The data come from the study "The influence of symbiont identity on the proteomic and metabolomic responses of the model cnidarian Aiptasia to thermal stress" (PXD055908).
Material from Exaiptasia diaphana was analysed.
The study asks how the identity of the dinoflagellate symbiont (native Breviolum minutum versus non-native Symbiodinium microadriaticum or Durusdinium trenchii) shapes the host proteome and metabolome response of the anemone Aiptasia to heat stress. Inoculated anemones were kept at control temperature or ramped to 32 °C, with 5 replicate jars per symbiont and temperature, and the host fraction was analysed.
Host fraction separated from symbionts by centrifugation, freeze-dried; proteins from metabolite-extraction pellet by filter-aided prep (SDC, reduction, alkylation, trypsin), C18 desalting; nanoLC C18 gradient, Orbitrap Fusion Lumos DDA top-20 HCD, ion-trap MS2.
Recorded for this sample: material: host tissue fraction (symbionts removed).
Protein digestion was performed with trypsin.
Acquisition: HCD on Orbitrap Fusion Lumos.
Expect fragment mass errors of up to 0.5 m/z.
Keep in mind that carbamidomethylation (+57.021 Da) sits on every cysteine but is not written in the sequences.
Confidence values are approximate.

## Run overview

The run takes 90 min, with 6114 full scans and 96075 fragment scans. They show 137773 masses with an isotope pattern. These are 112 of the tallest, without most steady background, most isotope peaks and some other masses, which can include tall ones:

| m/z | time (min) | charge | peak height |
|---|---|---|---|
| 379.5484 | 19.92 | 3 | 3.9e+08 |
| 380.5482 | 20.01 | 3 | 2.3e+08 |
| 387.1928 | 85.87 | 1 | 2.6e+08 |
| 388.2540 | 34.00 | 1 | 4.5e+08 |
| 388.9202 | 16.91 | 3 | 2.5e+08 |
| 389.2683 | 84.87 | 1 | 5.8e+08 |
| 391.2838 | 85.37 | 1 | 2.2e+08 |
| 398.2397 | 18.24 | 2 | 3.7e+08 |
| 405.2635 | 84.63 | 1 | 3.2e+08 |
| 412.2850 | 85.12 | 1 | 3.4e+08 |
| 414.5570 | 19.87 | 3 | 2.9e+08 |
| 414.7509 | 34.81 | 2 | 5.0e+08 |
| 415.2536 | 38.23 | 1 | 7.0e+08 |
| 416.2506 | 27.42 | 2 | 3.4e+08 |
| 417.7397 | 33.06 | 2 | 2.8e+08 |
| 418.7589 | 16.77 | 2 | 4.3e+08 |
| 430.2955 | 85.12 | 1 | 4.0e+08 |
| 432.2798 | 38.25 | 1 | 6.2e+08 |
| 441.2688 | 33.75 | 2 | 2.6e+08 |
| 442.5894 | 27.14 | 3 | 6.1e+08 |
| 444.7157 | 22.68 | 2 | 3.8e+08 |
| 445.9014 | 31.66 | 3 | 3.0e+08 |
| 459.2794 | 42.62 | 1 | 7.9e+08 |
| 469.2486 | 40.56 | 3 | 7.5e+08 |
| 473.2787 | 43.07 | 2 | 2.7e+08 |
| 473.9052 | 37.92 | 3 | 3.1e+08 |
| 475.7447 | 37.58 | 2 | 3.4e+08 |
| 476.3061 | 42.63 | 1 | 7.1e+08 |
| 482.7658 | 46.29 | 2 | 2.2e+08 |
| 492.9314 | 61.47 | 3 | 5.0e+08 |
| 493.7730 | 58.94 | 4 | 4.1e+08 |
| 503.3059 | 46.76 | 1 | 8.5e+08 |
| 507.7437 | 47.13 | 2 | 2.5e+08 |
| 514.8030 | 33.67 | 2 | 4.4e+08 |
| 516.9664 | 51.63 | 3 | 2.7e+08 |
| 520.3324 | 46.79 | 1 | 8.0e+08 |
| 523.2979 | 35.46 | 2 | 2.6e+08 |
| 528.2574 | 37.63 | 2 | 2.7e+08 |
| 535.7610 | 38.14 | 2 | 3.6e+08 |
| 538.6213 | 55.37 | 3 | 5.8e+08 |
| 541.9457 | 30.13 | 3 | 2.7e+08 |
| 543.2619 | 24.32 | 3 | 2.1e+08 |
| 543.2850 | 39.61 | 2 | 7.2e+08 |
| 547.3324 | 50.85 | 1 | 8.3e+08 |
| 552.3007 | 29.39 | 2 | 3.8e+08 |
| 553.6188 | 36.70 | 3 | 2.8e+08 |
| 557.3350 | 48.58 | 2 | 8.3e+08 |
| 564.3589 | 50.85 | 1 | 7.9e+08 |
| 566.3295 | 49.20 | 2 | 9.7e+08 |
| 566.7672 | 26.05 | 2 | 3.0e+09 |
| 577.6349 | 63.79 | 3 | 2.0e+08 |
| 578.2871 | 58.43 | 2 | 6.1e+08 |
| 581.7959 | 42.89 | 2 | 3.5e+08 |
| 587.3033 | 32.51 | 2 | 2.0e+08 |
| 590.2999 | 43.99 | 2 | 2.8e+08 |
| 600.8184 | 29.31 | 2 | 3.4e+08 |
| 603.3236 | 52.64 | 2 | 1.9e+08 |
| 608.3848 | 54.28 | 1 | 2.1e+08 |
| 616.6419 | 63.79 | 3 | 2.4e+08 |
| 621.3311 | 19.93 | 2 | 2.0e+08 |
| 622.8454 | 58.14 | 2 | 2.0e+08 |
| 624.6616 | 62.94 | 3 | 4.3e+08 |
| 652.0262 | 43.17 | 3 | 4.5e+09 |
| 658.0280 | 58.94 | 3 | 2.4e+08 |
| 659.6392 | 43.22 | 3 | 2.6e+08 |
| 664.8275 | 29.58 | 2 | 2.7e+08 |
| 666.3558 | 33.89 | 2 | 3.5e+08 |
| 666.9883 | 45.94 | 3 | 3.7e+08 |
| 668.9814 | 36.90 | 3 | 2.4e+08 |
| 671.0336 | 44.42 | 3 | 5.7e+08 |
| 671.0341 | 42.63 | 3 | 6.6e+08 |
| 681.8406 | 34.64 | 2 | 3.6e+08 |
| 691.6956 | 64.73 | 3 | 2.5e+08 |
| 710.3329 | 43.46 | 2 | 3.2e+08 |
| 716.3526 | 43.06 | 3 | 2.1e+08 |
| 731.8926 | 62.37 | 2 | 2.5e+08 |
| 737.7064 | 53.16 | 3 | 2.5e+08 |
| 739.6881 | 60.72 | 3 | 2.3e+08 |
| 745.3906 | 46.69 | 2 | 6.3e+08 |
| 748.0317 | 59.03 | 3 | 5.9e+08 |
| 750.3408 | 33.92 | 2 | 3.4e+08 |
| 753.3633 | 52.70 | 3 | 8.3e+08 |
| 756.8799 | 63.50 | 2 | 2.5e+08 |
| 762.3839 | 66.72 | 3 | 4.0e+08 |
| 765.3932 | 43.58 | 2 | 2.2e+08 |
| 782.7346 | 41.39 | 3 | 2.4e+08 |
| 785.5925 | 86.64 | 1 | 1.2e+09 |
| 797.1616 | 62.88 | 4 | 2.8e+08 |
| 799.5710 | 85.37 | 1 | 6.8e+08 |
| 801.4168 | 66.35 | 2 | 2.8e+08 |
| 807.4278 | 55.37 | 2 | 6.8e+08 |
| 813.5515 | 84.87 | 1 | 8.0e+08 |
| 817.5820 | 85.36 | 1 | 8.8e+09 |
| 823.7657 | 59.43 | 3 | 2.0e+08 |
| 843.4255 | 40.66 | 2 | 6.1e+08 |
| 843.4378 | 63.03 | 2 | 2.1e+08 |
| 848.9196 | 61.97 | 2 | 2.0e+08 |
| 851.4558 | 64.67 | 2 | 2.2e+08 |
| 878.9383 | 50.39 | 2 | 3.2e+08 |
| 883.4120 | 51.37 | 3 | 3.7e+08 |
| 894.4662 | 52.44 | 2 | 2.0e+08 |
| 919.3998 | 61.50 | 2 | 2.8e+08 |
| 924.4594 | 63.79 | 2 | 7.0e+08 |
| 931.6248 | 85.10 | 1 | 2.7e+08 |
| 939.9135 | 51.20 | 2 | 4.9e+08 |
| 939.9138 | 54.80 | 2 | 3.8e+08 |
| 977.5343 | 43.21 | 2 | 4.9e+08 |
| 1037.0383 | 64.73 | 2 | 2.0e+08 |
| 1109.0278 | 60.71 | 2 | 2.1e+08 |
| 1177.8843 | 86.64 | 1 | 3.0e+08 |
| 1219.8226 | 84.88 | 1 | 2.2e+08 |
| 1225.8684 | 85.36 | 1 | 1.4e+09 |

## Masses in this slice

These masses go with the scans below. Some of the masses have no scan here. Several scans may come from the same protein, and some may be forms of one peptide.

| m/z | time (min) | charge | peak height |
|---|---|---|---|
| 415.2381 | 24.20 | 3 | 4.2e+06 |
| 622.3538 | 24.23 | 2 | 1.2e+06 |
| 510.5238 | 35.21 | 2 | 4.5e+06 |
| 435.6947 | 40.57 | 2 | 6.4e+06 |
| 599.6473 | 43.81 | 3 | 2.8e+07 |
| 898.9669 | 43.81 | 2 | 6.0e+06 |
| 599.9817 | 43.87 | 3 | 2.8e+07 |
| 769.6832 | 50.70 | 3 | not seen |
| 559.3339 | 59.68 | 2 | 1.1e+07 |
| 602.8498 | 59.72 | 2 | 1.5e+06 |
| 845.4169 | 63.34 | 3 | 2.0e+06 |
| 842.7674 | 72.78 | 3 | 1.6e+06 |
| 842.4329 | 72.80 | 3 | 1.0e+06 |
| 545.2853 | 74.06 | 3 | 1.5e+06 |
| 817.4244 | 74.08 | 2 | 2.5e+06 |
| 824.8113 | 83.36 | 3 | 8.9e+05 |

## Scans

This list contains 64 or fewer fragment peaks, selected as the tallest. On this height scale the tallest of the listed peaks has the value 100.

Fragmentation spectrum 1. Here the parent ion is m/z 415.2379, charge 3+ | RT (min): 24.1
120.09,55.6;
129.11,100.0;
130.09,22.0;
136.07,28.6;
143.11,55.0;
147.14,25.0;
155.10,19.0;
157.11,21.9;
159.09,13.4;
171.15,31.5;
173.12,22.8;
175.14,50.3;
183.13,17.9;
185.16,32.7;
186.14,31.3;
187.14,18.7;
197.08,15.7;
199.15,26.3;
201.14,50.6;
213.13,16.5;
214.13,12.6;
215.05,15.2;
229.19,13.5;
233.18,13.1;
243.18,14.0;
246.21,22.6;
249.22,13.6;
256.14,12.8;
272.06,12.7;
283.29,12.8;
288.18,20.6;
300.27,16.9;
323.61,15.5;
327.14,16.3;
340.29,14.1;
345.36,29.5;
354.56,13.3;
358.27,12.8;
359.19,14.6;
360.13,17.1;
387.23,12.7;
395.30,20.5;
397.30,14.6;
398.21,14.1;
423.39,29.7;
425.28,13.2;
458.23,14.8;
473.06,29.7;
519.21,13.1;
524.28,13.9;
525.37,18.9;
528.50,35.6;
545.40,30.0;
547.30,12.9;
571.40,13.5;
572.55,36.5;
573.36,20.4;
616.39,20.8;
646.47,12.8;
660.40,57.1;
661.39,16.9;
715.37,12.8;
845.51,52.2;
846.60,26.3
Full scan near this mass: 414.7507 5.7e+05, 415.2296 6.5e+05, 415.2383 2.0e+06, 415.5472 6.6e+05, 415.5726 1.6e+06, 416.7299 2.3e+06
Leading candidate: VAEVGKDSIGLR (prob. 99%)
From: Coatomer subunit alpha (A0A913WTH0)
Fragment ions:
120.09,55.6 (none);
129.11,100.0 (none);
130.09,22.0 (none);
136.07,28.6 (none);
143.11,55.0 (a(2));
147.14,25.0 (none);
155.10,19.0 (none);
157.11,21.9 (y(1)-18);
159.09,13.4 (none);
171.15,31.5 (b(2));
173.12,22.8 (y(3)^2+);
175.14,50.3 (y(1));
183.13,17.9 (none);
185.16,32.7 (none);
186.14,31.3 (none);
187.14,18.7 (none);
197.08,15.7 (none);
199.15,26.3 (none);
201.14,50.6 (none);
213.13,16.5 (none);
214.13,12.6 (none);
215.05,15.2 (none);
229.19,13.5 (none);
233.18,13.1 (none);
243.18,14.0 (none);
246.21,22.6 (none);
249.22,13.6 (none);
256.14,12.8 (none);
272.06,12.7 (none);
283.29,12.8 (none);
288.18,20.6 (y(2));
300.27,16.9 (b(3));
323.61,15.5 (none);
327.14,16.3 (none);
340.29,14.1 (none);
345.36,29.5 (y(3));
354.56,13.3 (none);
358.27,12.8 (none);
359.19,14.6 (none);
360.13,17.1 (none);
387.23,12.7 (none);
395.30,20.5 (none);
397.30,14.6 (none);
398.21,14.1 (none);
423.39,29.7 (y(8)^2+);
425.28,13.2 (none);
458.23,14.8 (y(4));
473.06,29.7 (y(9)^2+);
519.21,13.1 (none);
524.28,13.9 (none);
525.37,18.9 (none);
528.50,35.6 (none);
545.40,30.0 (y(5));
547.30,12.9 (none);
571.40,13.5 (none);
572.55,36.5 (none);
573.36,20.4 (none);
616.39,20.8 (none);
646.47,12.8 (none);
660.40,57.1 (y(6));
661.39,16.9 (y(6) M+1);
715.37,12.8 (none);
845.51,52.2 (y(8));
846.60,26.3 (y(8) M+1)

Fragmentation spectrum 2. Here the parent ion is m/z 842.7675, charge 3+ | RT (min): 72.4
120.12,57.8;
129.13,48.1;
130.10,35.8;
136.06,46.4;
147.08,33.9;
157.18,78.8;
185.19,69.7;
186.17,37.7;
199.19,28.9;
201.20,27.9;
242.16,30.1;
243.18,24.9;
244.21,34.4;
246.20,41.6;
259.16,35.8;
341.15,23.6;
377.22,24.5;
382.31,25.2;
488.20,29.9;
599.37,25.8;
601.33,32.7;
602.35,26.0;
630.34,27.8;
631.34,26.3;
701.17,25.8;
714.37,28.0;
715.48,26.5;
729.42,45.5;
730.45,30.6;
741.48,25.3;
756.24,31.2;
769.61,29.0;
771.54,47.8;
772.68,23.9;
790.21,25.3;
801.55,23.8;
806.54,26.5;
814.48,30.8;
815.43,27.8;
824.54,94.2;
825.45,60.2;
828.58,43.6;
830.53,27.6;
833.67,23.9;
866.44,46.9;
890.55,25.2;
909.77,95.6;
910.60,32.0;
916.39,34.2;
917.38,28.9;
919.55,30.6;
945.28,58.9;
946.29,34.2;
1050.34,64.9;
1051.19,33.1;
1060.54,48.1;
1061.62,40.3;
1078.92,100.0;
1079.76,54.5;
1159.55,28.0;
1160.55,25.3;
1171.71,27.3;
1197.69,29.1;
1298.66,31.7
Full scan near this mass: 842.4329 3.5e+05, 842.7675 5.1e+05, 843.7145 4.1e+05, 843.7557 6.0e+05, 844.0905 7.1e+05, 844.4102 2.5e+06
Leading candidate: ALGQGPLAYLTAATHGLAEEAEDVK isolated at M+1 (prob. 99%)
From: Coatomer subunit alpha (A0A913WTH0)
Fragment ions:
120.12,57.8 (none);
129.13,48.1 (y(1)-18);
130.10,35.8 (none);
136.06,46.4 (Imm-Y);
147.08,33.9 (y(1));
157.18,78.8 (a(2));
185.19,69.7 (b(2));
186.17,37.7 (none);
199.19,28.9 (none);
201.20,27.9 (none);
242.16,30.1 (b(3));
243.18,24.9 (none);
244.21,34.4 (none);
246.20,41.6 (y(2));
259.16,35.8 (none);
341.15,23.6 (none);
377.22,24.5 (none);
382.31,25.2 (none);
488.20,29.9 (none);
599.37,25.8 (y(11)^2+);
601.33,32.7 (none);
602.35,26.0 (none);
630.34,27.8 (y(18)^3+);
631.34,26.3 (none);
701.17,25.8 (none);
714.37,28.0 (none);
715.48,26.5 (none);
729.42,45.5 (none);
730.45,30.6 (none);
741.48,25.3 (none);
756.24,31.2 (none);
769.61,29.0 (none);
771.54,47.8 (y(15)^2+);
772.68,23.9 (none);
790.21,25.3 (none);
801.55,23.8 (none);
806.54,26.5 (none);
814.48,30.8 (none);
815.43,27.8 (none);
824.54,94.2 (none);
825.45,60.2 (none);
828.58,43.6 (none);
830.53,27.6 (none);
833.67,23.9 (none);
866.44,46.9 (none);
890.55,25.2 (y(8));
909.77,95.6 (y(17)^2+);
910.60,32.0 (none);
916.39,34.2 (none);
917.38,28.9 (none);
919.55,30.6 (none);
945.28,58.9 (y(18)^2+);
946.29,34.2 (none);
1050.34,64.9 (y(20)^2+);
1051.19,33.1 (none);
1060.54,48.1 (y(10));
1061.62,40.3 (y(10) M+1);
1078.92,100.0 (y(21)^2+);
1079.76,54.5 (none);
1159.55,28.0 (none);
1160.55,25.3 (none);
1171.71,27.3 (none);
1197.69,29.1 (y(11));
1298.66,31.7 (y(12))

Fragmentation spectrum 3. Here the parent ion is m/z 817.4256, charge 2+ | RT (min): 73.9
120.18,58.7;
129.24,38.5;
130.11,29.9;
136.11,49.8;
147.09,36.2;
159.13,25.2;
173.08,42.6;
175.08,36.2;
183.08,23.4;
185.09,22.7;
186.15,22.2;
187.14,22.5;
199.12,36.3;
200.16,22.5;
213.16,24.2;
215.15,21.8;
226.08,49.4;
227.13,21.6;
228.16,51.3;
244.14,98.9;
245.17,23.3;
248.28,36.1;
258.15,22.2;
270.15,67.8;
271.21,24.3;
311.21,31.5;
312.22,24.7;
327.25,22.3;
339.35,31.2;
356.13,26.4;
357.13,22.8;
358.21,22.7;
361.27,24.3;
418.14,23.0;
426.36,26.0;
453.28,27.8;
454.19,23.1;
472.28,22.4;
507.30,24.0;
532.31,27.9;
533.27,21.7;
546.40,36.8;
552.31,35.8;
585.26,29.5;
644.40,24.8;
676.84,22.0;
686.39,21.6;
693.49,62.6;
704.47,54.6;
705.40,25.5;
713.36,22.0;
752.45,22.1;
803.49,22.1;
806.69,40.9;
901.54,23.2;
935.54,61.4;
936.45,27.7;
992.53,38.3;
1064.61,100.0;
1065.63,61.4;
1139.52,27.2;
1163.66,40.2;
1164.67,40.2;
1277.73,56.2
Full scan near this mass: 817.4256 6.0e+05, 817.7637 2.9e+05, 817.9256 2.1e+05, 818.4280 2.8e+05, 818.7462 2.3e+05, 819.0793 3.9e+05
Leading candidate: ENINVEEIFNAITK (prob. 99%)
From: Ras-related protein Rab-35 (A0A913Y1V0)
Fragment ions:
120.18,58.7 (Imm-F);
129.24,38.5 (y(1)-18);
130.11,29.9 (none);
136.11,49.8 (none);
147.09,36.2 (y(1));
159.13,25.2 (none);
173.08,42.6 (none);
175.08,36.2 (none);
183.08,23.4 (none);
185.09,22.7 (none);
186.15,22.2 (none);
187.14,22.5 (none);
199.12,36.3 (none);
200.16,22.5 (none);
213.16,24.2 (none);
215.15,21.8 (none);
226.08,49.4 (b(2)-18);
227.13,21.6 (none);
228.16,51.3 (none);
244.14,98.9 (b(2));
245.17,23.3 (none);
248.28,36.1 (y(2));
258.15,22.2 (none);
270.15,67.8 (none);
271.21,24.3 (none);
311.21,31.5 (none);
312.22,24.7 (none);
327.25,22.3 (none);
339.35,31.2 (none);
356.13,26.4 (none);
357.13,22.8 (none);
358.21,22.7 (none);
361.27,24.3 (y(3));
418.14,23.0 (none);
426.36,26.0 (none);
453.28,27.8 (b(4)-18);
454.19,23.1 (none);
472.28,22.4 (none);
507.30,24.0 (none);
532.31,27.9 (none);
533.27,21.7 (none);
546.40,36.8 (y(5));
552.31,35.8 (b(5)-18);
585.26,29.5 (none);
644.40,24.8 (none);
676.84,22.0 (none);
686.39,21.6 (none);
693.49,62.6 (y(6));
704.47,54.6 (none);
705.40,25.5 (none);
713.36,22.0 (none);
752.45,22.1 (none);
803.49,22.1 (none);
806.69,40.9 (y(7));
901.54,23.2 (none);
935.54,61.4 (y(8));
936.45,27.7 (y(8) M+1);
992.53,38.3 (none);
1064.61,100.0 (y(9));
1065.63,61.4 (y(9) M+1);
1139.52,27.2 (none);
1163.66,40.2 (y(10));
1164.67,40.2 (none);
1277.73,56.2 (y(11))

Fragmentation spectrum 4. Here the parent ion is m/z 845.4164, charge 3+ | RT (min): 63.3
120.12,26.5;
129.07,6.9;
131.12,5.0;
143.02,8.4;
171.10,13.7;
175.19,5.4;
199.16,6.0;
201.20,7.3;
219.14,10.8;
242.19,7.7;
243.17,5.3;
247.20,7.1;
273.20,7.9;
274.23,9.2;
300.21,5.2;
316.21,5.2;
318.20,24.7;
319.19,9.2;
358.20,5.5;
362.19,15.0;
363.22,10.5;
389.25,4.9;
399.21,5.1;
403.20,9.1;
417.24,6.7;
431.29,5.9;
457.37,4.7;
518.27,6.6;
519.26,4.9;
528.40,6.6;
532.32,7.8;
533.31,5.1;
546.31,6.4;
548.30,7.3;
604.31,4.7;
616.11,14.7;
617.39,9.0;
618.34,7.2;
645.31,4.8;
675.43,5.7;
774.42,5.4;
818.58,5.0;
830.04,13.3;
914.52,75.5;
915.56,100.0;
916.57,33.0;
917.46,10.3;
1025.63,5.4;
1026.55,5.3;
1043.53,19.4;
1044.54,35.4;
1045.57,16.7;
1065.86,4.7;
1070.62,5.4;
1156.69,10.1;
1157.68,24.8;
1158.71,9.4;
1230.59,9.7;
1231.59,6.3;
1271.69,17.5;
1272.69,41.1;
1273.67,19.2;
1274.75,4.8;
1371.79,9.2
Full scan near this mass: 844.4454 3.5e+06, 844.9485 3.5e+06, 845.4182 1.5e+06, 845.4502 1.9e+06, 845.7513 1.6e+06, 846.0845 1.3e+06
Leading candidate: LQYDELNPFAICGSSYKPLYR (prob. 90%)
From: Coatomer subunit alpha (A0A913WTH0)
Fragment ions:
120.12,26.5 (Imm-F);
129.07,6.9 (none);
131.12,5.0 (none);
143.02,8.4 (none);
171.10,13.7 (none);
175.19,5.4 (y(1));
199.16,6.0 (none);
201.20,7.3 (none);
219.14,10.8 (none);
242.19,7.7 (b(2));
243.17,5.3 (none);
247.20,7.1 (none);
273.20,7.9 (none);
274.23,9.2 (none);
300.21,5.2 (none);
316.21,5.2 (none);
318.20,24.7 (none);
319.19,9.2 (none);
358.20,5.5 (none);
362.19,15.0 (none);
363.22,10.5 (none);
389.25,4.9 (none);
399.21,5.1 (none);
403.20,9.1 (none);
417.24,6.7 (none);
431.29,5.9 (none);
457.37,4.7 (none);
518.27,6.6 (none);
519.26,4.9 (none);
528.40,6.6 (none);
532.32,7.8 (none);
533.31,5.1 (none);
546.31,6.4 (none);
548.30,7.3 (y(4));
604.31,4.7 (none);
616.11,14.7 (y(10)^2+);
617.39,9.0 (none);
618.34,7.2 (none);
645.31,4.8 (none);
675.43,5.7 (none);
774.42,5.4 (none);
818.58,5.0 (none);
830.04,13.3 (y(14)^2+);
914.52,75.5 (none);
915.56,100.0 (none);
916.57,33.0 (none);
917.46,10.3 (none);
1025.63,5.4 (none);
1026.55,5.3 (none);
1043.53,19.4 (none);
1044.54,35.4 (none);
1045.57,16.7 (none);
1065.86,4.7 (y(18)^2+);
1070.62,5.4 (y(9));
1156.69,10.1 (none);
1157.68,24.8 (none);
1158.71,9.4 (none);
1230.59,9.7 (y(10));
1231.59,6.3 (y(10) M+1);
1271.69,17.5 (none);
1272.69,41.1 (none);
1273.67,19.2 (none);
1274.75,4.8 (none);
1371.79,9.2 (none)

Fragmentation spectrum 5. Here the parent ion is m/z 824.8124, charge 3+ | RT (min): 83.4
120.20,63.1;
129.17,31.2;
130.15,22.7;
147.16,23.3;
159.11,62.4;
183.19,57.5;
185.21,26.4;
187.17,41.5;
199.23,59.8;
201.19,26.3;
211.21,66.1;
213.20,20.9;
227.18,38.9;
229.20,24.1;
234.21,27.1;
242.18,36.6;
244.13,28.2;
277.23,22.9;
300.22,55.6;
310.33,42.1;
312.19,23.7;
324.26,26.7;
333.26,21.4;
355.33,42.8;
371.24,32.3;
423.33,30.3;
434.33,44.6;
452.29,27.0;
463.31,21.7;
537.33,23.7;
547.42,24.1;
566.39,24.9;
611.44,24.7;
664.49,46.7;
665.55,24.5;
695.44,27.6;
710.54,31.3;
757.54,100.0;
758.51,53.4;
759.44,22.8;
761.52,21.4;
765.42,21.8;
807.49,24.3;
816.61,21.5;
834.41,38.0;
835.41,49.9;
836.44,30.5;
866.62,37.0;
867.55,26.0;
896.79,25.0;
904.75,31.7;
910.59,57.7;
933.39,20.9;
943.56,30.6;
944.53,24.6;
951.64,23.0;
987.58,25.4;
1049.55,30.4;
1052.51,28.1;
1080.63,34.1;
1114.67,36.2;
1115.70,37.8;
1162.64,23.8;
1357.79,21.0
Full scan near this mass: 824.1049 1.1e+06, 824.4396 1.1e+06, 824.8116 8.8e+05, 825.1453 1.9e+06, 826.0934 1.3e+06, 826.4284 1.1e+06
Leading candidate: LLQPLVPILQNEGNWPLLTVSK (prob. 99%)
From: Coatomer subunit alpha (A0A913WTH0)
Fragment ions:
120.20,63.1 (none);
129.17,31.2 (y(1)-18);
130.15,22.7 (none);
147.16,23.3 (y(1));
159.11,62.4 (Imm-W);
183.19,57.5 (none);
185.21,26.4 (none);
187.17,41.5 (none);
199.23,59.8 (a(2));
201.19,26.3 (none);
211.21,66.1 (none);
213.20,20.9 (none);
227.18,38.9 (b(2));
229.20,24.1 (none);
234.21,27.1 (y(2));
242.18,36.6 (none);
244.13,28.2 (none);
277.23,22.9 (none);
300.22,55.6 (none);
310.33,42.1 (none);
312.19,23.7 (none);
324.26,26.7 (none);
333.26,21.4 (y(3));
355.33,42.8 (b(3));
371.24,32.3 (none);
423.33,30.3 (none);
434.33,44.6 (y(4));
452.29,27.0 (b(4));
463.31,21.7 (none);
537.33,23.7 (none);
547.42,24.1 (y(5));
566.39,24.9 (none);
611.44,24.7 (none);
664.49,46.7 (b(6));
665.55,24.5 (b(6) M+1);
695.44,27.6 (none);
710.54,31.3 (none);
757.54,100.0 (y(7));
758.51,53.4 (y(7) M+1);
759.44,22.8 (none);
761.52,21.4 (b(7));
765.42,21.8 (b(14)^2+);
807.49,24.3 (none);
816.61,21.5 (none);
834.41,38.0 (none);
835.41,49.9 (none);
836.44,30.5 (none);
866.62,37.0 (none);
867.55,26.0 (none);
896.79,25.0 (none);
904.75,31.7 (none);
910.59,57.7 (none);
933.39,20.9 (none);
943.56,30.6 (y(8));
944.53,24.6 (none);
951.64,23.0 (none);
987.58,25.4 (b(9));
1049.55,30.4 (none);
1052.51,28.1 (none);
1080.63,34.1 (none);
1114.67,36.2 (y(10));
1115.70,37.8 (b(10));
1162.64,23.8 (none);
1357.79,21.0 (y(12))

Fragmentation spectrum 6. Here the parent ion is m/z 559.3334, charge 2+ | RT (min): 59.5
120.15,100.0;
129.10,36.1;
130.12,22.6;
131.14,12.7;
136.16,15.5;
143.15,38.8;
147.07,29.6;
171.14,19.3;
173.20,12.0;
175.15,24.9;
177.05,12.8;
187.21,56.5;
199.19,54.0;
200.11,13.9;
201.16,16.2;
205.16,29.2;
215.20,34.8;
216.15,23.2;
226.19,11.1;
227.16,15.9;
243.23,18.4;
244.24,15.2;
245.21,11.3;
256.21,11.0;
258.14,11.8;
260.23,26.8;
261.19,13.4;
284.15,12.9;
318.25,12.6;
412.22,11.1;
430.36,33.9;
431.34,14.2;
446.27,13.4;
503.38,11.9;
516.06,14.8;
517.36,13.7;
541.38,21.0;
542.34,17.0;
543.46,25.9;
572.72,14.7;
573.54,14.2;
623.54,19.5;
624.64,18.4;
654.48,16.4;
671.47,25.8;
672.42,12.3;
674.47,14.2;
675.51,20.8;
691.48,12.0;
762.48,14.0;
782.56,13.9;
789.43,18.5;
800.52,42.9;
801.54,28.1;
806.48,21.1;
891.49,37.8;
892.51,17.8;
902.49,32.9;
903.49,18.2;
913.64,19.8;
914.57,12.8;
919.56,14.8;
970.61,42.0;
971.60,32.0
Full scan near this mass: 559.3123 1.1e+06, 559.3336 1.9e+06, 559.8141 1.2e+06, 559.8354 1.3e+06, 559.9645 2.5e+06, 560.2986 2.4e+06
Leading candidate: FGLEQIGLIK (prob. 99%)
From: Dipeptidase (A0A913X2U5)
Fragment ions:
120.15,100.0 (none);
129.10,36.1 (y(1)-18);
130.12,22.6 (none);
131.14,12.7 (none);
136.16,15.5 (none);
143.15,38.8 (none);
147.07,29.6 (y(1));
171.14,19.3 (none);
173.20,12.0 (none);
175.15,24.9 (none);
177.05,12.8 (a(2));
187.21,56.5 (b(2)-18);
199.19,54.0 (none);
200.11,13.9 (none);
201.16,16.2 (none);
205.16,29.2 (b(2));
215.20,34.8 (none);
216.15,23.2 (none);
226.19,11.1 (none);
227.16,15.9 (none);
243.23,18.4 (y(2)-17);
244.24,15.2 (none);
245.21,11.3 (none);
256.21,11.0 (none);
258.14,11.8 (none);
260.23,26.8 (y(2));
261.19,13.4 (none);
284.15,12.9 (none);
318.25,12.6 (b(3));
412.22,11.1 (none);
430.36,33.9 (y(4));
431.34,14.2 (none);
446.27,13.4 (none);
503.38,11.9 (none);
516.06,14.8 (none);
517.36,13.7 (none);
541.38,21.0 (none);
542.34,17.0 (none);
543.46,25.9 (y(5));
572.72,14.7 (none);
573.54,14.2 (none);
623.54,19.5 (none);
624.64,18.4 (none);
654.48,16.4 (y(6)-17);
671.47,25.8 (y(6));
672.42,12.3 (y(6) M+1);
674.47,14.2 (none);
675.51,20.8 (none);
691.48,12.0 (none);
762.48,14.0 (none);
782.56,13.9 (y(7)-18);
789.43,18.5 (none);
800.52,42.9 (y(7));
801.54,28.1 (y(7) M+1);
806.48,21.1 (none);
891.49,37.8 (none);
892.51,17.8 (none);
902.49,32.9 (none);
903.49,18.2 (none);
913.64,19.8 (y(8));
914.57,12.8 (y(8) M+1);
919.56,14.8 (none);
970.61,42.0 (y(9));
971.60,32.0 (none)

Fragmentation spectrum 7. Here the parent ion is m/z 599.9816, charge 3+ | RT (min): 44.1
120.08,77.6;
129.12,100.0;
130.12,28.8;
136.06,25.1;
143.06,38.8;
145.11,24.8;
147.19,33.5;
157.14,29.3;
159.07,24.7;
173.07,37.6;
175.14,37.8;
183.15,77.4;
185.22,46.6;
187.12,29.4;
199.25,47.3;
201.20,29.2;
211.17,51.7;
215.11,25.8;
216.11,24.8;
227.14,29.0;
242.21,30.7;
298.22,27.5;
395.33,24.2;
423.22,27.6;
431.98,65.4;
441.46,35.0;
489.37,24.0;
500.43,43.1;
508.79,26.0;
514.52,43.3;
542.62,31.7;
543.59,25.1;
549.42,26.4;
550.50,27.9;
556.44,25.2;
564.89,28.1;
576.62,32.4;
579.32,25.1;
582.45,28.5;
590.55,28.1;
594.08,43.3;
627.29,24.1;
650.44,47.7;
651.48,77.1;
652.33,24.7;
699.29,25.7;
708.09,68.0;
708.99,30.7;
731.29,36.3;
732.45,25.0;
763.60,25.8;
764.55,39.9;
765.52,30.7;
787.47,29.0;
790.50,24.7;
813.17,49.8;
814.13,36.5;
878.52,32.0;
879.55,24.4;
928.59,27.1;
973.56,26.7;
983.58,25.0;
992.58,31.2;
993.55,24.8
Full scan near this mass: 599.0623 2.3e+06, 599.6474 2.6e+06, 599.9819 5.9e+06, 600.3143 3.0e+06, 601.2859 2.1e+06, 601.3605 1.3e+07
Leading candidate: ATPLIDGHNDIAYQIR isolated at M+1 (prob. 99%)
From: Dipeptidase (A0A913X2U5)
Fragment ions:
120.08,77.6 (none);
129.12,100.0 (none);
130.12,28.8 (none);
136.06,25.1 (Imm-Y);
143.06,38.8 (none);
145.11,24.8 (a(2));
147.19,33.5 (none);
157.14,29.3 (y(1)-18);
159.07,24.7 (none);
173.07,37.6 (b(2));
175.14,37.8 (y(1));
183.15,77.4 (none);
185.22,46.6 (none);
187.12,29.4 (none);
199.25,47.3 (none);
201.20,29.2 (none);
211.17,51.7 (none);
215.11,25.8 (none);
216.11,24.8 (none);
227.14,29.0 (none);
242.21,30.7 (a(3));
298.22,27.5 (none);
395.33,24.2 (none);
423.22,27.6 (none);
431.98,65.4 (none);
441.46,35.0 (none);
489.37,24.0 (none);
500.43,43.1 (none);
508.79,26.0 (b(10)-18^2+);
514.52,43.3 (none);
542.62,31.7 (y(14)^3+);
543.59,25.1 (none);
549.42,26.4 (none);
550.50,27.9 (none);
556.44,25.2 (y(9)-18^2+);
564.89,28.1 (none);
576.62,32.4 (none);
579.32,25.1 (y(4));
582.45,28.5 (none);
590.55,28.1 (none);
594.08,43.3 (none);
627.29,24.1 (none);
650.44,47.7 (y(5));
651.48,77.1 (y(11)^2+);
652.33,24.7 (none);
699.29,25.7 (none);
708.09,68.0 (y(12)^2+);
708.99,30.7 (none);
731.29,36.3 (none);
732.45,25.0 (none);
763.60,25.8 (y(6));
764.55,39.9 (y(13)^2+);
765.52,30.7 (none);
787.47,29.0 (b(8)-18);
790.50,24.7 (none);
813.17,49.8 (y(14)^2+);
814.13,36.5 (none);
878.52,32.0 (y(7));
879.55,24.4 (none);
928.59,27.1 (none);
973.56,26.7 (none);
983.58,25.0 (none);
992.58,31.2 (y(8));
993.55,24.8 (y(8) M+1)

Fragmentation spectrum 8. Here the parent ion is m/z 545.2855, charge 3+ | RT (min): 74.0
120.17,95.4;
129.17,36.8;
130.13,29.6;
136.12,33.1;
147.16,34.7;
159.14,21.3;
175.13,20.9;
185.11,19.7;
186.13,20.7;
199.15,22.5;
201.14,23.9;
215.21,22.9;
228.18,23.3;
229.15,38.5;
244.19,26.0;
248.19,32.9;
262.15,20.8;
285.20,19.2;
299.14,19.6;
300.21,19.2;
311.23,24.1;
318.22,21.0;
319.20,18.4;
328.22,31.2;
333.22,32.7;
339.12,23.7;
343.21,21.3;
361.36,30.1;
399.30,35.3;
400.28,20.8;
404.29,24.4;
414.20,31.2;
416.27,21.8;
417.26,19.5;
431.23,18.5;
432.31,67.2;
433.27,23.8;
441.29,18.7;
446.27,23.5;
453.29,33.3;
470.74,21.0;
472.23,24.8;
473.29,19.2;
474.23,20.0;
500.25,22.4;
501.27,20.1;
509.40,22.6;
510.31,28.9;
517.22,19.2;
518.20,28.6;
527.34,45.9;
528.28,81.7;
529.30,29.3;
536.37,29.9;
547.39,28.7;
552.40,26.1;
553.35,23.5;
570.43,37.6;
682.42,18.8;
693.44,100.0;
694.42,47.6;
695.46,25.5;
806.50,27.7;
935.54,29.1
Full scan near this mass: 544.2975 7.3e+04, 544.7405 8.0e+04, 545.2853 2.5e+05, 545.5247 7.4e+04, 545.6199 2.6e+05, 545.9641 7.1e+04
The same neutral mass as scan 3, in a different charge state and at about the same time. The peaks in common include that scan's b(2), y(1), y(2), y(3), y(6), y(7) and y(8).
Leading candidate: ENINVEEIFNAITK (prob. 99%)
From: Ras-related protein Rab-35 (A0A913Y1V0)
Fragment ions:
120.17,95.4 (Imm-F);
129.17,36.8 (y(1)-18);
130.13,29.6 (none);
136.12,33.1 (none);
147.16,34.7 (y(1));
159.14,21.3 (none);
175.13,20.9 (none);
185.11,19.7 (none);
186.13,20.7 (none);
199.15,22.5 (none);
201.14,23.9 (none);
215.21,22.9 (none);
228.18,23.3 (none);
229.15,38.5 (none);
244.19,26.0 (b(2));
248.19,32.9 (y(2));
262.15,20.8 (none);
285.20,19.2 (none);
299.14,19.6 (none);
300.21,19.2 (none);
311.23,24.1 (none);
318.22,21.0 (none);
319.20,18.4 (none);
328.22,31.2 (none);
333.22,32.7 (none);
339.12,23.7 (none);
343.21,21.3 (none);
361.36,30.1 (y(3));
399.30,35.3 (none);
400.28,20.8 (none);
404.29,24.4 (none);
414.20,31.2 (none);
416.27,21.8 (none);
417.26,19.5 (none);
431.23,18.5 (none);
432.31,67.2 (y(4));
433.27,23.8 (y(4) M+1);
441.29,18.7 (none);
446.27,23.5 (none);
453.29,33.3 (b(4)-18);
470.74,21.0 (none);
472.23,24.8 (none);
473.29,19.2 (none);
474.23,20.0 (none);
500.25,22.4 (none);
501.27,20.1 (none);
509.40,22.6 (none);
510.31,28.9 (none);
517.22,19.2 (none);
518.20,28.6 (none);
527.34,45.9 (none);
528.28,81.7 (none);
529.30,29.3 (none);
536.37,29.9 (none);
547.39,28.7 (none);
552.40,26.1 (none);
553.35,23.5 (none);
570.43,37.6 (b(5));
682.42,18.8 (none);
693.44,100.0 (y(6));
694.42,47.6 (y(6) M+1);
695.46,25.5 (none);
806.50,27.7 (y(7));
935.54,29.1 (y(8))

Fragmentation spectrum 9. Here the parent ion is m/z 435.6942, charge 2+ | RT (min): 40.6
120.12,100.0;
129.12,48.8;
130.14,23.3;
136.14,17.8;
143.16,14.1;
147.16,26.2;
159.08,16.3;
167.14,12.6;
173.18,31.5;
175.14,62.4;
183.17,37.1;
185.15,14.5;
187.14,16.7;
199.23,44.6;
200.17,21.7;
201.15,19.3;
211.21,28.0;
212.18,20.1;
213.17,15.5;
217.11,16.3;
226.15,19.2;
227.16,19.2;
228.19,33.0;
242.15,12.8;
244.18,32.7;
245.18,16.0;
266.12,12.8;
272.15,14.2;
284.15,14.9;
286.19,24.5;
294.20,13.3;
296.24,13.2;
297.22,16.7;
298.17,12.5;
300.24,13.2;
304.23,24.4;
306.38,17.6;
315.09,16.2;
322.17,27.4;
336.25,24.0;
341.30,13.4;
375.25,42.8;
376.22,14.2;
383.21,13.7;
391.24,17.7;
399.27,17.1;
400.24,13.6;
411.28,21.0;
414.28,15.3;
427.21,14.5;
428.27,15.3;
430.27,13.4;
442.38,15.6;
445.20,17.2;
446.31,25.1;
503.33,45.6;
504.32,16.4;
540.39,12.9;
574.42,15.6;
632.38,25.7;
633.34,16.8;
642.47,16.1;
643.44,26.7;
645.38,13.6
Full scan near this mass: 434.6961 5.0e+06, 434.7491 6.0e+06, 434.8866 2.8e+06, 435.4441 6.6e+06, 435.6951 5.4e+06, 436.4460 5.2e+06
Leading candidate: no confident match

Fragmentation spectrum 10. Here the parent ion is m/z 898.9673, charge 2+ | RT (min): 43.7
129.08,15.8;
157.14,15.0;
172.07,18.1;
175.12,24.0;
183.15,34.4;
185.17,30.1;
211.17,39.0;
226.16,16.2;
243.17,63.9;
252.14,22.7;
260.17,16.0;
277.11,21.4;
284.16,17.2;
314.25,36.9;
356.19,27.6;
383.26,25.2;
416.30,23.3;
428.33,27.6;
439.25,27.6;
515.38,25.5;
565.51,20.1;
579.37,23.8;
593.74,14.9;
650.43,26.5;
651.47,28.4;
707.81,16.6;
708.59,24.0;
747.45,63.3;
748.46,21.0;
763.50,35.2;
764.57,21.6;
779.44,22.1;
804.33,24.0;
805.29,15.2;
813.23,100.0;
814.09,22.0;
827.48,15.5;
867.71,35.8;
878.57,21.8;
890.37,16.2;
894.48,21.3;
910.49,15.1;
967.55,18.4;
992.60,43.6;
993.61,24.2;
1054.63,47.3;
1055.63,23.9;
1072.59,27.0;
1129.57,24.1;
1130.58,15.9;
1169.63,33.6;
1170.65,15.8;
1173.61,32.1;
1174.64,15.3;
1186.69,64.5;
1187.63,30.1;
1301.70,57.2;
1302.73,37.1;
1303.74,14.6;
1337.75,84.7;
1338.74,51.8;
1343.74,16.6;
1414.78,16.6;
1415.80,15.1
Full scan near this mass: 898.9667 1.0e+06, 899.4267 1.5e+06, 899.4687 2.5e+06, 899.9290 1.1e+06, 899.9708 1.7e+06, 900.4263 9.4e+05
Leading candidate: ATPLIDGHNDIAYQIR (prob. 99%)
From: Dipeptidase (A0A913X2U5)
Fragment ions:
129.08,15.8 (none);
157.14,15.0 (y(1)-18);
172.07,18.1 (none);
175.12,24.0 (y(1));
183.15,34.4 (none);
185.17,30.1 (none);
211.17,39.0 (none);
226.16,16.2 (none);
243.17,63.9 (none);
252.14,22.7 (b(3)-18);
260.17,16.0 (none);
277.11,21.4 (none);
284.16,17.2 (none);
314.25,36.9 (none);
356.19,27.6 (none);
383.26,25.2 (b(4));
416.30,23.3 (y(3));
428.33,27.6 (none);
439.25,27.6 (none);
515.38,25.5 (none);
565.51,20.1 (y(9)^2+ or b(11)-18^2+);
579.37,23.8 (y(4));
593.74,14.9 (none);
650.43,26.5 (y(5) or b(7)-18);
651.47,28.4 (y(11)^2+);
707.81,16.6 (none);
708.59,24.0 (none);
747.45,63.3 (none);
748.46,21.0 (none);
763.50,35.2 (y(6));
764.57,21.6 (none);
779.44,22.1 (none);
804.33,24.0 (none);
805.29,15.2 (none);
813.23,100.0 (y(14)^2+);
814.09,22.0 (none);
827.48,15.5 (none);
867.71,35.8 (none);
878.57,21.8 (y(7));
890.37,16.2 (none);
894.48,21.3 (none);
910.49,15.1 (none);
967.55,18.4 (none);
992.60,43.6 (y(8));
993.61,24.2 (y(8) M+1);
1054.63,47.3 (none);
1055.63,23.9 (none);
1072.59,27.0 (none);
1129.57,24.1 (y(9) or b(11)-18);
1130.58,15.9 (none);
1169.63,33.6 (y(10)-17);
1170.65,15.8 (y(10)-17 M+1);
1173.61,32.1 (none);
1174.64,15.3 (none);
1186.69,64.5 (y(10));
1187.63,30.1 (y(10) M+1);
1301.70,57.2 (y(11));
1302.73,37.1 (y(11) M+1);
1303.74,14.6 (none);
1337.75,84.7 (none);
1338.74,51.8 (none);
1343.74,16.6 (none);
1414.78,16.6 (y(12));
1415.80,15.1 (y(12) M+1)

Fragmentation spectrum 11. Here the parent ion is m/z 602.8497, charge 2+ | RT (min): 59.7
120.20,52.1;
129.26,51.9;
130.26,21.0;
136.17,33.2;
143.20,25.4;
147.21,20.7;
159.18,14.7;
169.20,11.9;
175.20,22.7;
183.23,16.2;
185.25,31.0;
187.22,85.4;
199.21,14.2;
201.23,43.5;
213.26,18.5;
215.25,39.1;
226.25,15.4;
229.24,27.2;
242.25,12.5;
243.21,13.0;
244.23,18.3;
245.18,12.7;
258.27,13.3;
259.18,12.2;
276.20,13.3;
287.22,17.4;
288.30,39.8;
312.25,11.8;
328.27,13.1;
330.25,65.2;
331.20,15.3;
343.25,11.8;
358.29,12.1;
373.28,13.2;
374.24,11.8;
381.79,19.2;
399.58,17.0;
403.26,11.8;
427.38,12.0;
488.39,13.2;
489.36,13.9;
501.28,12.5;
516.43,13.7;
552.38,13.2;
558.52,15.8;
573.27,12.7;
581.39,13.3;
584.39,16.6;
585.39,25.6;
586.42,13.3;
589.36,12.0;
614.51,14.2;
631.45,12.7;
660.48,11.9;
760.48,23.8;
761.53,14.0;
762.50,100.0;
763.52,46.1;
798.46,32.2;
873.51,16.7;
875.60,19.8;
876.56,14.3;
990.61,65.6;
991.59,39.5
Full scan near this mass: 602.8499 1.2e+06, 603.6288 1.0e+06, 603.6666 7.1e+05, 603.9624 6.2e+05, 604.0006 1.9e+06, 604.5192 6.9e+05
Leading candidate: TLDLPIYITR (prob. 90%)
From: Coatomer subunit alpha (A0A913WTH0)
Fragment ions:
120.20,52.1 (none);
129.26,51.9 (none);
130.26,21.0 (none);
136.17,33.2 (Imm-Y);
143.20,25.4 (none);
147.21,20.7 (none);
159.18,14.7 (none);
169.20,11.9 (none);
175.20,22.7 (y(1));
183.23,16.2 (none);
185.25,31.0 (none);
187.22,85.4 (a(2));
199.21,14.2 (none);
201.23,43.5 (none);
213.26,18.5 (none);
215.25,39.1 (b(2));
226.25,15.4 (none);
229.24,27.2 (none);
242.25,12.5 (none);
243.21,13.0 (none);
244.23,18.3 (none);
245.18,12.7 (none);
258.27,13.3 (none);
259.18,12.2 (none);
276.20,13.3 (y(2));
287.22,17.4 (none);
288.30,39.8 (none);
312.25,11.8 (b(3)-18);
328.27,13.1 (none);
330.25,65.2 (b(3));
331.20,15.3 (none);
343.25,11.8 (none);
358.29,12.1 (none);
373.28,13.2 (none);
374.24,11.8 (none);
381.79,19.2 (y(6)^2+);
399.58,17.0 (none);
403.26,11.8 (none);
427.38,12.0 (none);
488.39,13.2 (none);
489.36,13.9 (none);
501.28,12.5 (none);
516.43,13.7 (none);
552.38,13.2 (y(4));
558.52,15.8 (none);
573.27,12.7 (none);
581.39,13.3 (none);
584.39,16.6 (none);
585.39,25.6 (none);
586.42,13.3 (none);
589.36,12.0 (none);
614.51,14.2 (none);
631.45,12.7 (none);
660.48,11.9 (none);
760.48,23.8 (none);
761.53,14.0 (none);
762.50,100.0 (y(6));
763.52,46.1 (y(6) M+1);
798.46,32.2 (b(7)-18);
873.51,16.7 (none);
875.60,19.8 (y(7));
876.56,14.3 (y(7) M+1);
990.61,65.6 (y(8));
991.59,39.5 (y(8) M+1)

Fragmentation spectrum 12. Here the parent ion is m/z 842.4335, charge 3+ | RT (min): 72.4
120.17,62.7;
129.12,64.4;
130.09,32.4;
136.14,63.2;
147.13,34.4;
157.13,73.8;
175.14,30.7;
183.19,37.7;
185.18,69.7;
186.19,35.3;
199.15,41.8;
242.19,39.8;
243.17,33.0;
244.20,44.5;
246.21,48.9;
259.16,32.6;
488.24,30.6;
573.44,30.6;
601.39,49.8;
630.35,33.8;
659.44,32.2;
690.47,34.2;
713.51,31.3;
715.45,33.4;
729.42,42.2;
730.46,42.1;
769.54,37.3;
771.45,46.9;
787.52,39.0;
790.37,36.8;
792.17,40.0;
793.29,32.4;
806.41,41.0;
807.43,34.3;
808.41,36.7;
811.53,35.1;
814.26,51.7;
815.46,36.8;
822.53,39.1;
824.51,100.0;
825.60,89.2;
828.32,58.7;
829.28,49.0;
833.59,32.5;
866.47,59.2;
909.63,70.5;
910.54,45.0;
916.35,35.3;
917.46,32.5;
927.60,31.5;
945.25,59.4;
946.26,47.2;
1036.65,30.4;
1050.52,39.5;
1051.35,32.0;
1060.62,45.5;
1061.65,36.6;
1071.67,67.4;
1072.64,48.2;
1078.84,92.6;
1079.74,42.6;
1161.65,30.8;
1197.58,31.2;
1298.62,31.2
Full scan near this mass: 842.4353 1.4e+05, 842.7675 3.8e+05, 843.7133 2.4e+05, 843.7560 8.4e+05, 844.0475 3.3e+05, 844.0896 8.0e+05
Leading candidate: ALGQGPLAYLTAATHGLAEEAEDVK (prob. 99%)
From: Coatomer subunit alpha (A0A913WTH0)
Fragment ions:
120.17,62.7 (none);
129.12,64.4 (y(1)-18);
130.09,32.4 (none);
136.14,63.2 (Imm-Y);
147.13,34.4 (y(1));
157.13,73.8 (a(2));
175.14,30.7 (none);
183.19,37.7 (none);
185.18,69.7 (b(2));
186.19,35.3 (none);
199.15,41.8 (none);
242.19,39.8 (b(3));
243.17,33.0 (none);
244.20,44.5 (none);
246.21,48.9 (y(2));
259.16,32.6 (none);
488.24,30.6 (none);
573.44,30.6 (none);
601.39,49.8 (none);
630.35,33.8 (none);
659.44,32.2 (none);
690.47,34.2 (y(6));
713.51,31.3 (none);
715.45,33.4 (none);
729.42,42.2 (none);
730.46,42.1 (none);
769.54,37.3 (none);
771.45,46.9 (y(15)^2+);
787.52,39.0 (none);
790.37,36.8 (none);
792.17,40.0 (none);
793.29,32.4 (none);
806.41,41.0 (none);
807.43,34.3 (none);
808.41,36.7 (none);
811.53,35.1 (none);
814.26,51.7 (none);
815.46,36.8 (none);
822.53,39.1 (none);
824.51,100.0 (none);
825.60,89.2 (none);
828.32,58.7 (y(16)^2+);
829.28,49.0 (none);
833.59,32.5 (none);
866.47,59.2 (none);
909.63,70.5 (y(17)^2+);
910.54,45.0 (none);
916.35,35.3 (none);
917.46,32.5 (none);
927.60,31.5 (none);
945.25,59.4 (y(18)^2+);
946.26,47.2 (none);
1036.65,30.4 (none);
1050.52,39.5 (y(20)^2+);
1051.35,32.0 (none);
1060.62,45.5 (y(10));
1061.65,36.6 (y(10) M+1);
1071.67,67.4 (none);
1072.64,48.2 (none);
1078.84,92.6 (y(21)^2+);
1079.74,42.6 (none);
1161.65,30.8 (none);
1197.58,31.2 (y(11));
1298.62,31.2 (y(12))

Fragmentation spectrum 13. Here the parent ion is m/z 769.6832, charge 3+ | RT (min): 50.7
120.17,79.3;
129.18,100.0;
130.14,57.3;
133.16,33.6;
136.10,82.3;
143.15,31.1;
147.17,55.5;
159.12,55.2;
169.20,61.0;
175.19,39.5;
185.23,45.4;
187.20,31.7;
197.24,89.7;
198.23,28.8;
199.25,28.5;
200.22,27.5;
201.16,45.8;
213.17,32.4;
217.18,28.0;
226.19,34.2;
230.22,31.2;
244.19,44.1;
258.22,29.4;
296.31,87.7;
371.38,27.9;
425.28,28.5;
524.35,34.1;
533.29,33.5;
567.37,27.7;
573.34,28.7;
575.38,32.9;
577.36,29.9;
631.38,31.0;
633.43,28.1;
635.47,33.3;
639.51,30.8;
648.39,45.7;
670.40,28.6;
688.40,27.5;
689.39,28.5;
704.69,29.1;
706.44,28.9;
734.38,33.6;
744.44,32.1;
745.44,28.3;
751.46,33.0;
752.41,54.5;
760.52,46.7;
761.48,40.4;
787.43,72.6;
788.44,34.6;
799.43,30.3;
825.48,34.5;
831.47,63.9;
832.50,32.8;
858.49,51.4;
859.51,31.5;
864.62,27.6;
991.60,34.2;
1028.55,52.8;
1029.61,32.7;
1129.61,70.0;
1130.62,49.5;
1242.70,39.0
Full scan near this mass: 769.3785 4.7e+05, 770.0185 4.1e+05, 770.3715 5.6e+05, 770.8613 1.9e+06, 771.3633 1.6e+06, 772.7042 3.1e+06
Leading candidate: QGHVGAQFWAAYCPCDAQLK (prob. 90%)
From: Dipeptidase (A0A913X2U5)
Fragment ions:
120.17,79.3 (Imm-F);
129.18,100.0 (y(1)-18);
130.14,57.3 (none);
133.16,33.6 (none);
136.10,82.3 (Imm-Y);
143.15,31.1 (none);
147.17,55.5 (y(1));
159.12,55.2 (Imm-W);
169.20,61.0 (none);
175.19,39.5 (none);
185.23,45.4 (none);
187.20,31.7 (none);
197.24,89.7 (none);
198.23,28.8 (none);
199.25,28.5 (none);
200.22,27.5 (none);
201.16,45.8 (none);
213.17,32.4 (none);
217.18,28.0 (none);
226.19,34.2 (none);
230.22,31.2 (none);
244.19,44.1 (none);
258.22,29.4 (none);
296.31,87.7 (none);
371.38,27.9 (none);
425.28,28.5 (none);
524.35,34.1 (none);
533.29,33.5 (none);
567.37,27.7 (none);
573.34,28.7 (none);
575.38,32.9 (none);
577.36,29.9 (b(11)^2+);
631.38,31.0 (none);
633.43,28.1 (none);
635.47,33.3 (none);
639.51,30.8 (none);
648.39,45.7 (none);
670.40,28.6 (none);
688.40,27.5 (none);
689.39,28.5 (none);
704.69,29.1 (none);
706.44,28.9 (none);
734.38,33.6 (y(6));
744.44,32.1 (none);
745.44,28.3 (none);
751.46,33.0 (none);
752.41,54.5 (none);
760.52,46.7 (none);
761.48,40.4 (none);
787.43,72.6 (b(14)^2+);
788.44,34.6 (none);
799.43,30.3 (none);
825.48,34.5 (b(8));
831.47,63.9 (y(7));
832.50,32.8 (y(7) M+1);
858.49,51.4 (none);
859.51,31.5 (none);
864.62,27.6 (none);
991.60,34.2 (y(8));
1028.55,52.8 (none);
1029.61,32.7 (none);
1129.61,70.0 (none);
1130.62,49.5 (none);
1242.70,39.0 (none)

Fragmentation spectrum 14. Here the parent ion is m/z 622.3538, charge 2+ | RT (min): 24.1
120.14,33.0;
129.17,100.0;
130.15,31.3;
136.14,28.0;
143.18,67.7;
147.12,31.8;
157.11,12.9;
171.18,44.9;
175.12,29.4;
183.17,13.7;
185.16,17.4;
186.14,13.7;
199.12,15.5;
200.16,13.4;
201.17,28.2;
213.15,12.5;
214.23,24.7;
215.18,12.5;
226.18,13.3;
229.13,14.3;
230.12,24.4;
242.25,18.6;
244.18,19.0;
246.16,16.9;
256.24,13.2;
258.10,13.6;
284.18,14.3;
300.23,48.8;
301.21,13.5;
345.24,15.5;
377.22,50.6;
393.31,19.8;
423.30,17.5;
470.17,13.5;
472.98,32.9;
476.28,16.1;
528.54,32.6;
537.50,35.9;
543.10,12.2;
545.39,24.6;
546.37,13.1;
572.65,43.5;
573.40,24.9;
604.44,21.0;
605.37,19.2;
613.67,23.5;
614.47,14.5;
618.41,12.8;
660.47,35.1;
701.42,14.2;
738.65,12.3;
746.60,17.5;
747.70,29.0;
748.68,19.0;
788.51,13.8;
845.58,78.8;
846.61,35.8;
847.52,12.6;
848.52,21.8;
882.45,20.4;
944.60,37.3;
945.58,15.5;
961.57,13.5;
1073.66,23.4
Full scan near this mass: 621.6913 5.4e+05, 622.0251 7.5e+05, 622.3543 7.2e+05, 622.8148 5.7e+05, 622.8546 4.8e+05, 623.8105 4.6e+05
Same neutral mass as scan 1, in a different charge state and at about the same time. Recurring here: scan 1's b(3), y(1), y(3), y(5), y(6), y(8), y(8)^2+ and y(9)^2+.
Leading candidate: VAEVGKDSIGLR (prob. 99%)
From: Coatomer subunit alpha (A0A913WTH0)
Fragment ions:
120.14,33.0 (none);
129.17,100.0 (none);
130.15,31.3 (none);
136.14,28.0 (none);
143.18,67.7 (a(2));
147.12,31.8 (none);
157.11,12.9 (y(1)-18);
171.18,44.9 (b(2));
175.12,29.4 (y(1));
183.17,13.7 (none);
185.16,17.4 (none);
186.14,13.7 (none);
199.12,15.5 (none);
200.16,13.4 (none);
201.17,28.2 (none);
213.15,12.5 (none);
214.23,24.7 (none);
215.18,12.5 (none);
226.18,13.3 (none);
229.13,14.3 (none);
230.12,24.4 (none);
242.25,18.6 (none);
244.18,19.0 (none);
246.16,16.9 (none);
256.24,13.2 (none);
258.10,13.6 (none);
284.18,14.3 (none);
300.23,48.8 (b(3));
301.21,13.5 (none);
345.24,15.5 (y(3));
377.22,50.6 (none);
393.31,19.8 (none);
423.30,17.5 (y(8)^2+);
470.17,13.5 (none);
472.98,32.9 (y(9)^2+);
476.28,16.1 (none);
528.54,32.6 (none);
537.50,35.9 (y(10)^2+);
543.10,12.2 (none);
545.39,24.6 (y(5));
546.37,13.1 (none);
572.65,43.5 (none);
573.40,24.9 (none);
604.44,21.0 (none);
605.37,19.2 (none);
613.67,23.5 (prec-18^2+);
614.47,14.5 (none);
618.41,12.8 (none);
660.47,35.1 (y(6));
701.42,14.2 (none);
738.65,12.3 (none);
746.60,17.5 (none);
747.70,29.0 (none);
748.68,19.0 (none);
788.51,13.8 (y(7));
845.58,78.8 (y(8));
846.61,35.8 (y(8) M+1);
847.52,12.6 (none);
848.52,21.8 (none);
882.45,20.4 (b(9)-17);
944.60,37.3 (y(9));
945.58,15.5 (y(9) M+1);
961.57,13.5 (none);
1073.66,23.4 (y(10))

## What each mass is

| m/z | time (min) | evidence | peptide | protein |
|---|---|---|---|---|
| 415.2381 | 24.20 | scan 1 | VAEVGKDSIGLR | Coatomer subunit alpha (A0A913WTH0) |
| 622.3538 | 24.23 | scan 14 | VAEVGKDSIGLR | Coatomer subunit alpha (A0A913WTH0) |
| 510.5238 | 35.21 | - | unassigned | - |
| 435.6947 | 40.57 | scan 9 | unassigned | - |
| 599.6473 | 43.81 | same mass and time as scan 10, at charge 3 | ATPLIDGHNDIAYQIR | Dipeptidase (A0A913X2U5) |
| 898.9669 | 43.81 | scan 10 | ATPLIDGHNDIAYQIR | Dipeptidase (A0A913X2U5) |
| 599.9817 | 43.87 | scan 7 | ATPLIDGHNDIAYQIR isolated at M+1 | Dipeptidase (A0A913X2U5) |
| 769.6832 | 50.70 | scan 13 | QGHVGAQFWAAYCPCDAQLK | Dipeptidase (A0A913X2U5) |
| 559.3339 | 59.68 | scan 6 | FGLEQIGLIK | Dipeptidase (A0A913X2U5) |
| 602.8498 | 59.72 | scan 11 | TLDLPIYITR | Coatomer subunit alpha (A0A913WTH0) |
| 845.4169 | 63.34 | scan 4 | LQYDELNPFAICGSSYKPLYR | Coatomer subunit alpha (A0A913WTH0) |
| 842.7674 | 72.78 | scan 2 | ALGQGPLAYLTAATHGLAEEAEDVK isolated at M+1 | Coatomer subunit alpha (A0A913WTH0) |
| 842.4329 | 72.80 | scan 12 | ALGQGPLAYLTAATHGLAEEAEDVK | Coatomer subunit alpha (A0A913WTH0) |
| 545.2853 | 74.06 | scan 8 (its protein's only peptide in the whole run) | ENINVEEIFNAITK | Ras-related protein Rab-35 (A0A913Y1V0) (rests on one peptide) |
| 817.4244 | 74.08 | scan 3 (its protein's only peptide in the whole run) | ENINVEEIFNAITK | Ras-related protein Rab-35 (A0A913Y1V0) (rests on one peptide) |
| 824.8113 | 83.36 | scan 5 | LLQPLVPILQNEGNWPLLTVSK | Coatomer subunit alpha (A0A913WTH0) |

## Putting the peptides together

- Scans 1, 2, 4, 5, 11, 12 and 14: 5 peptides of Coatomer subunit alpha (A0A913WTH0). These scans cover residues 566-575, 754-778, 797-818, 1160-1180 and 1208-1219 of its 1226 residues.
- Scans 6, 7, 10 and 13: 3 peptides of Dipeptidase (A0A913X2U5). These scans cover residues 41-56, 84-103 and 108-117 of its 417 residues.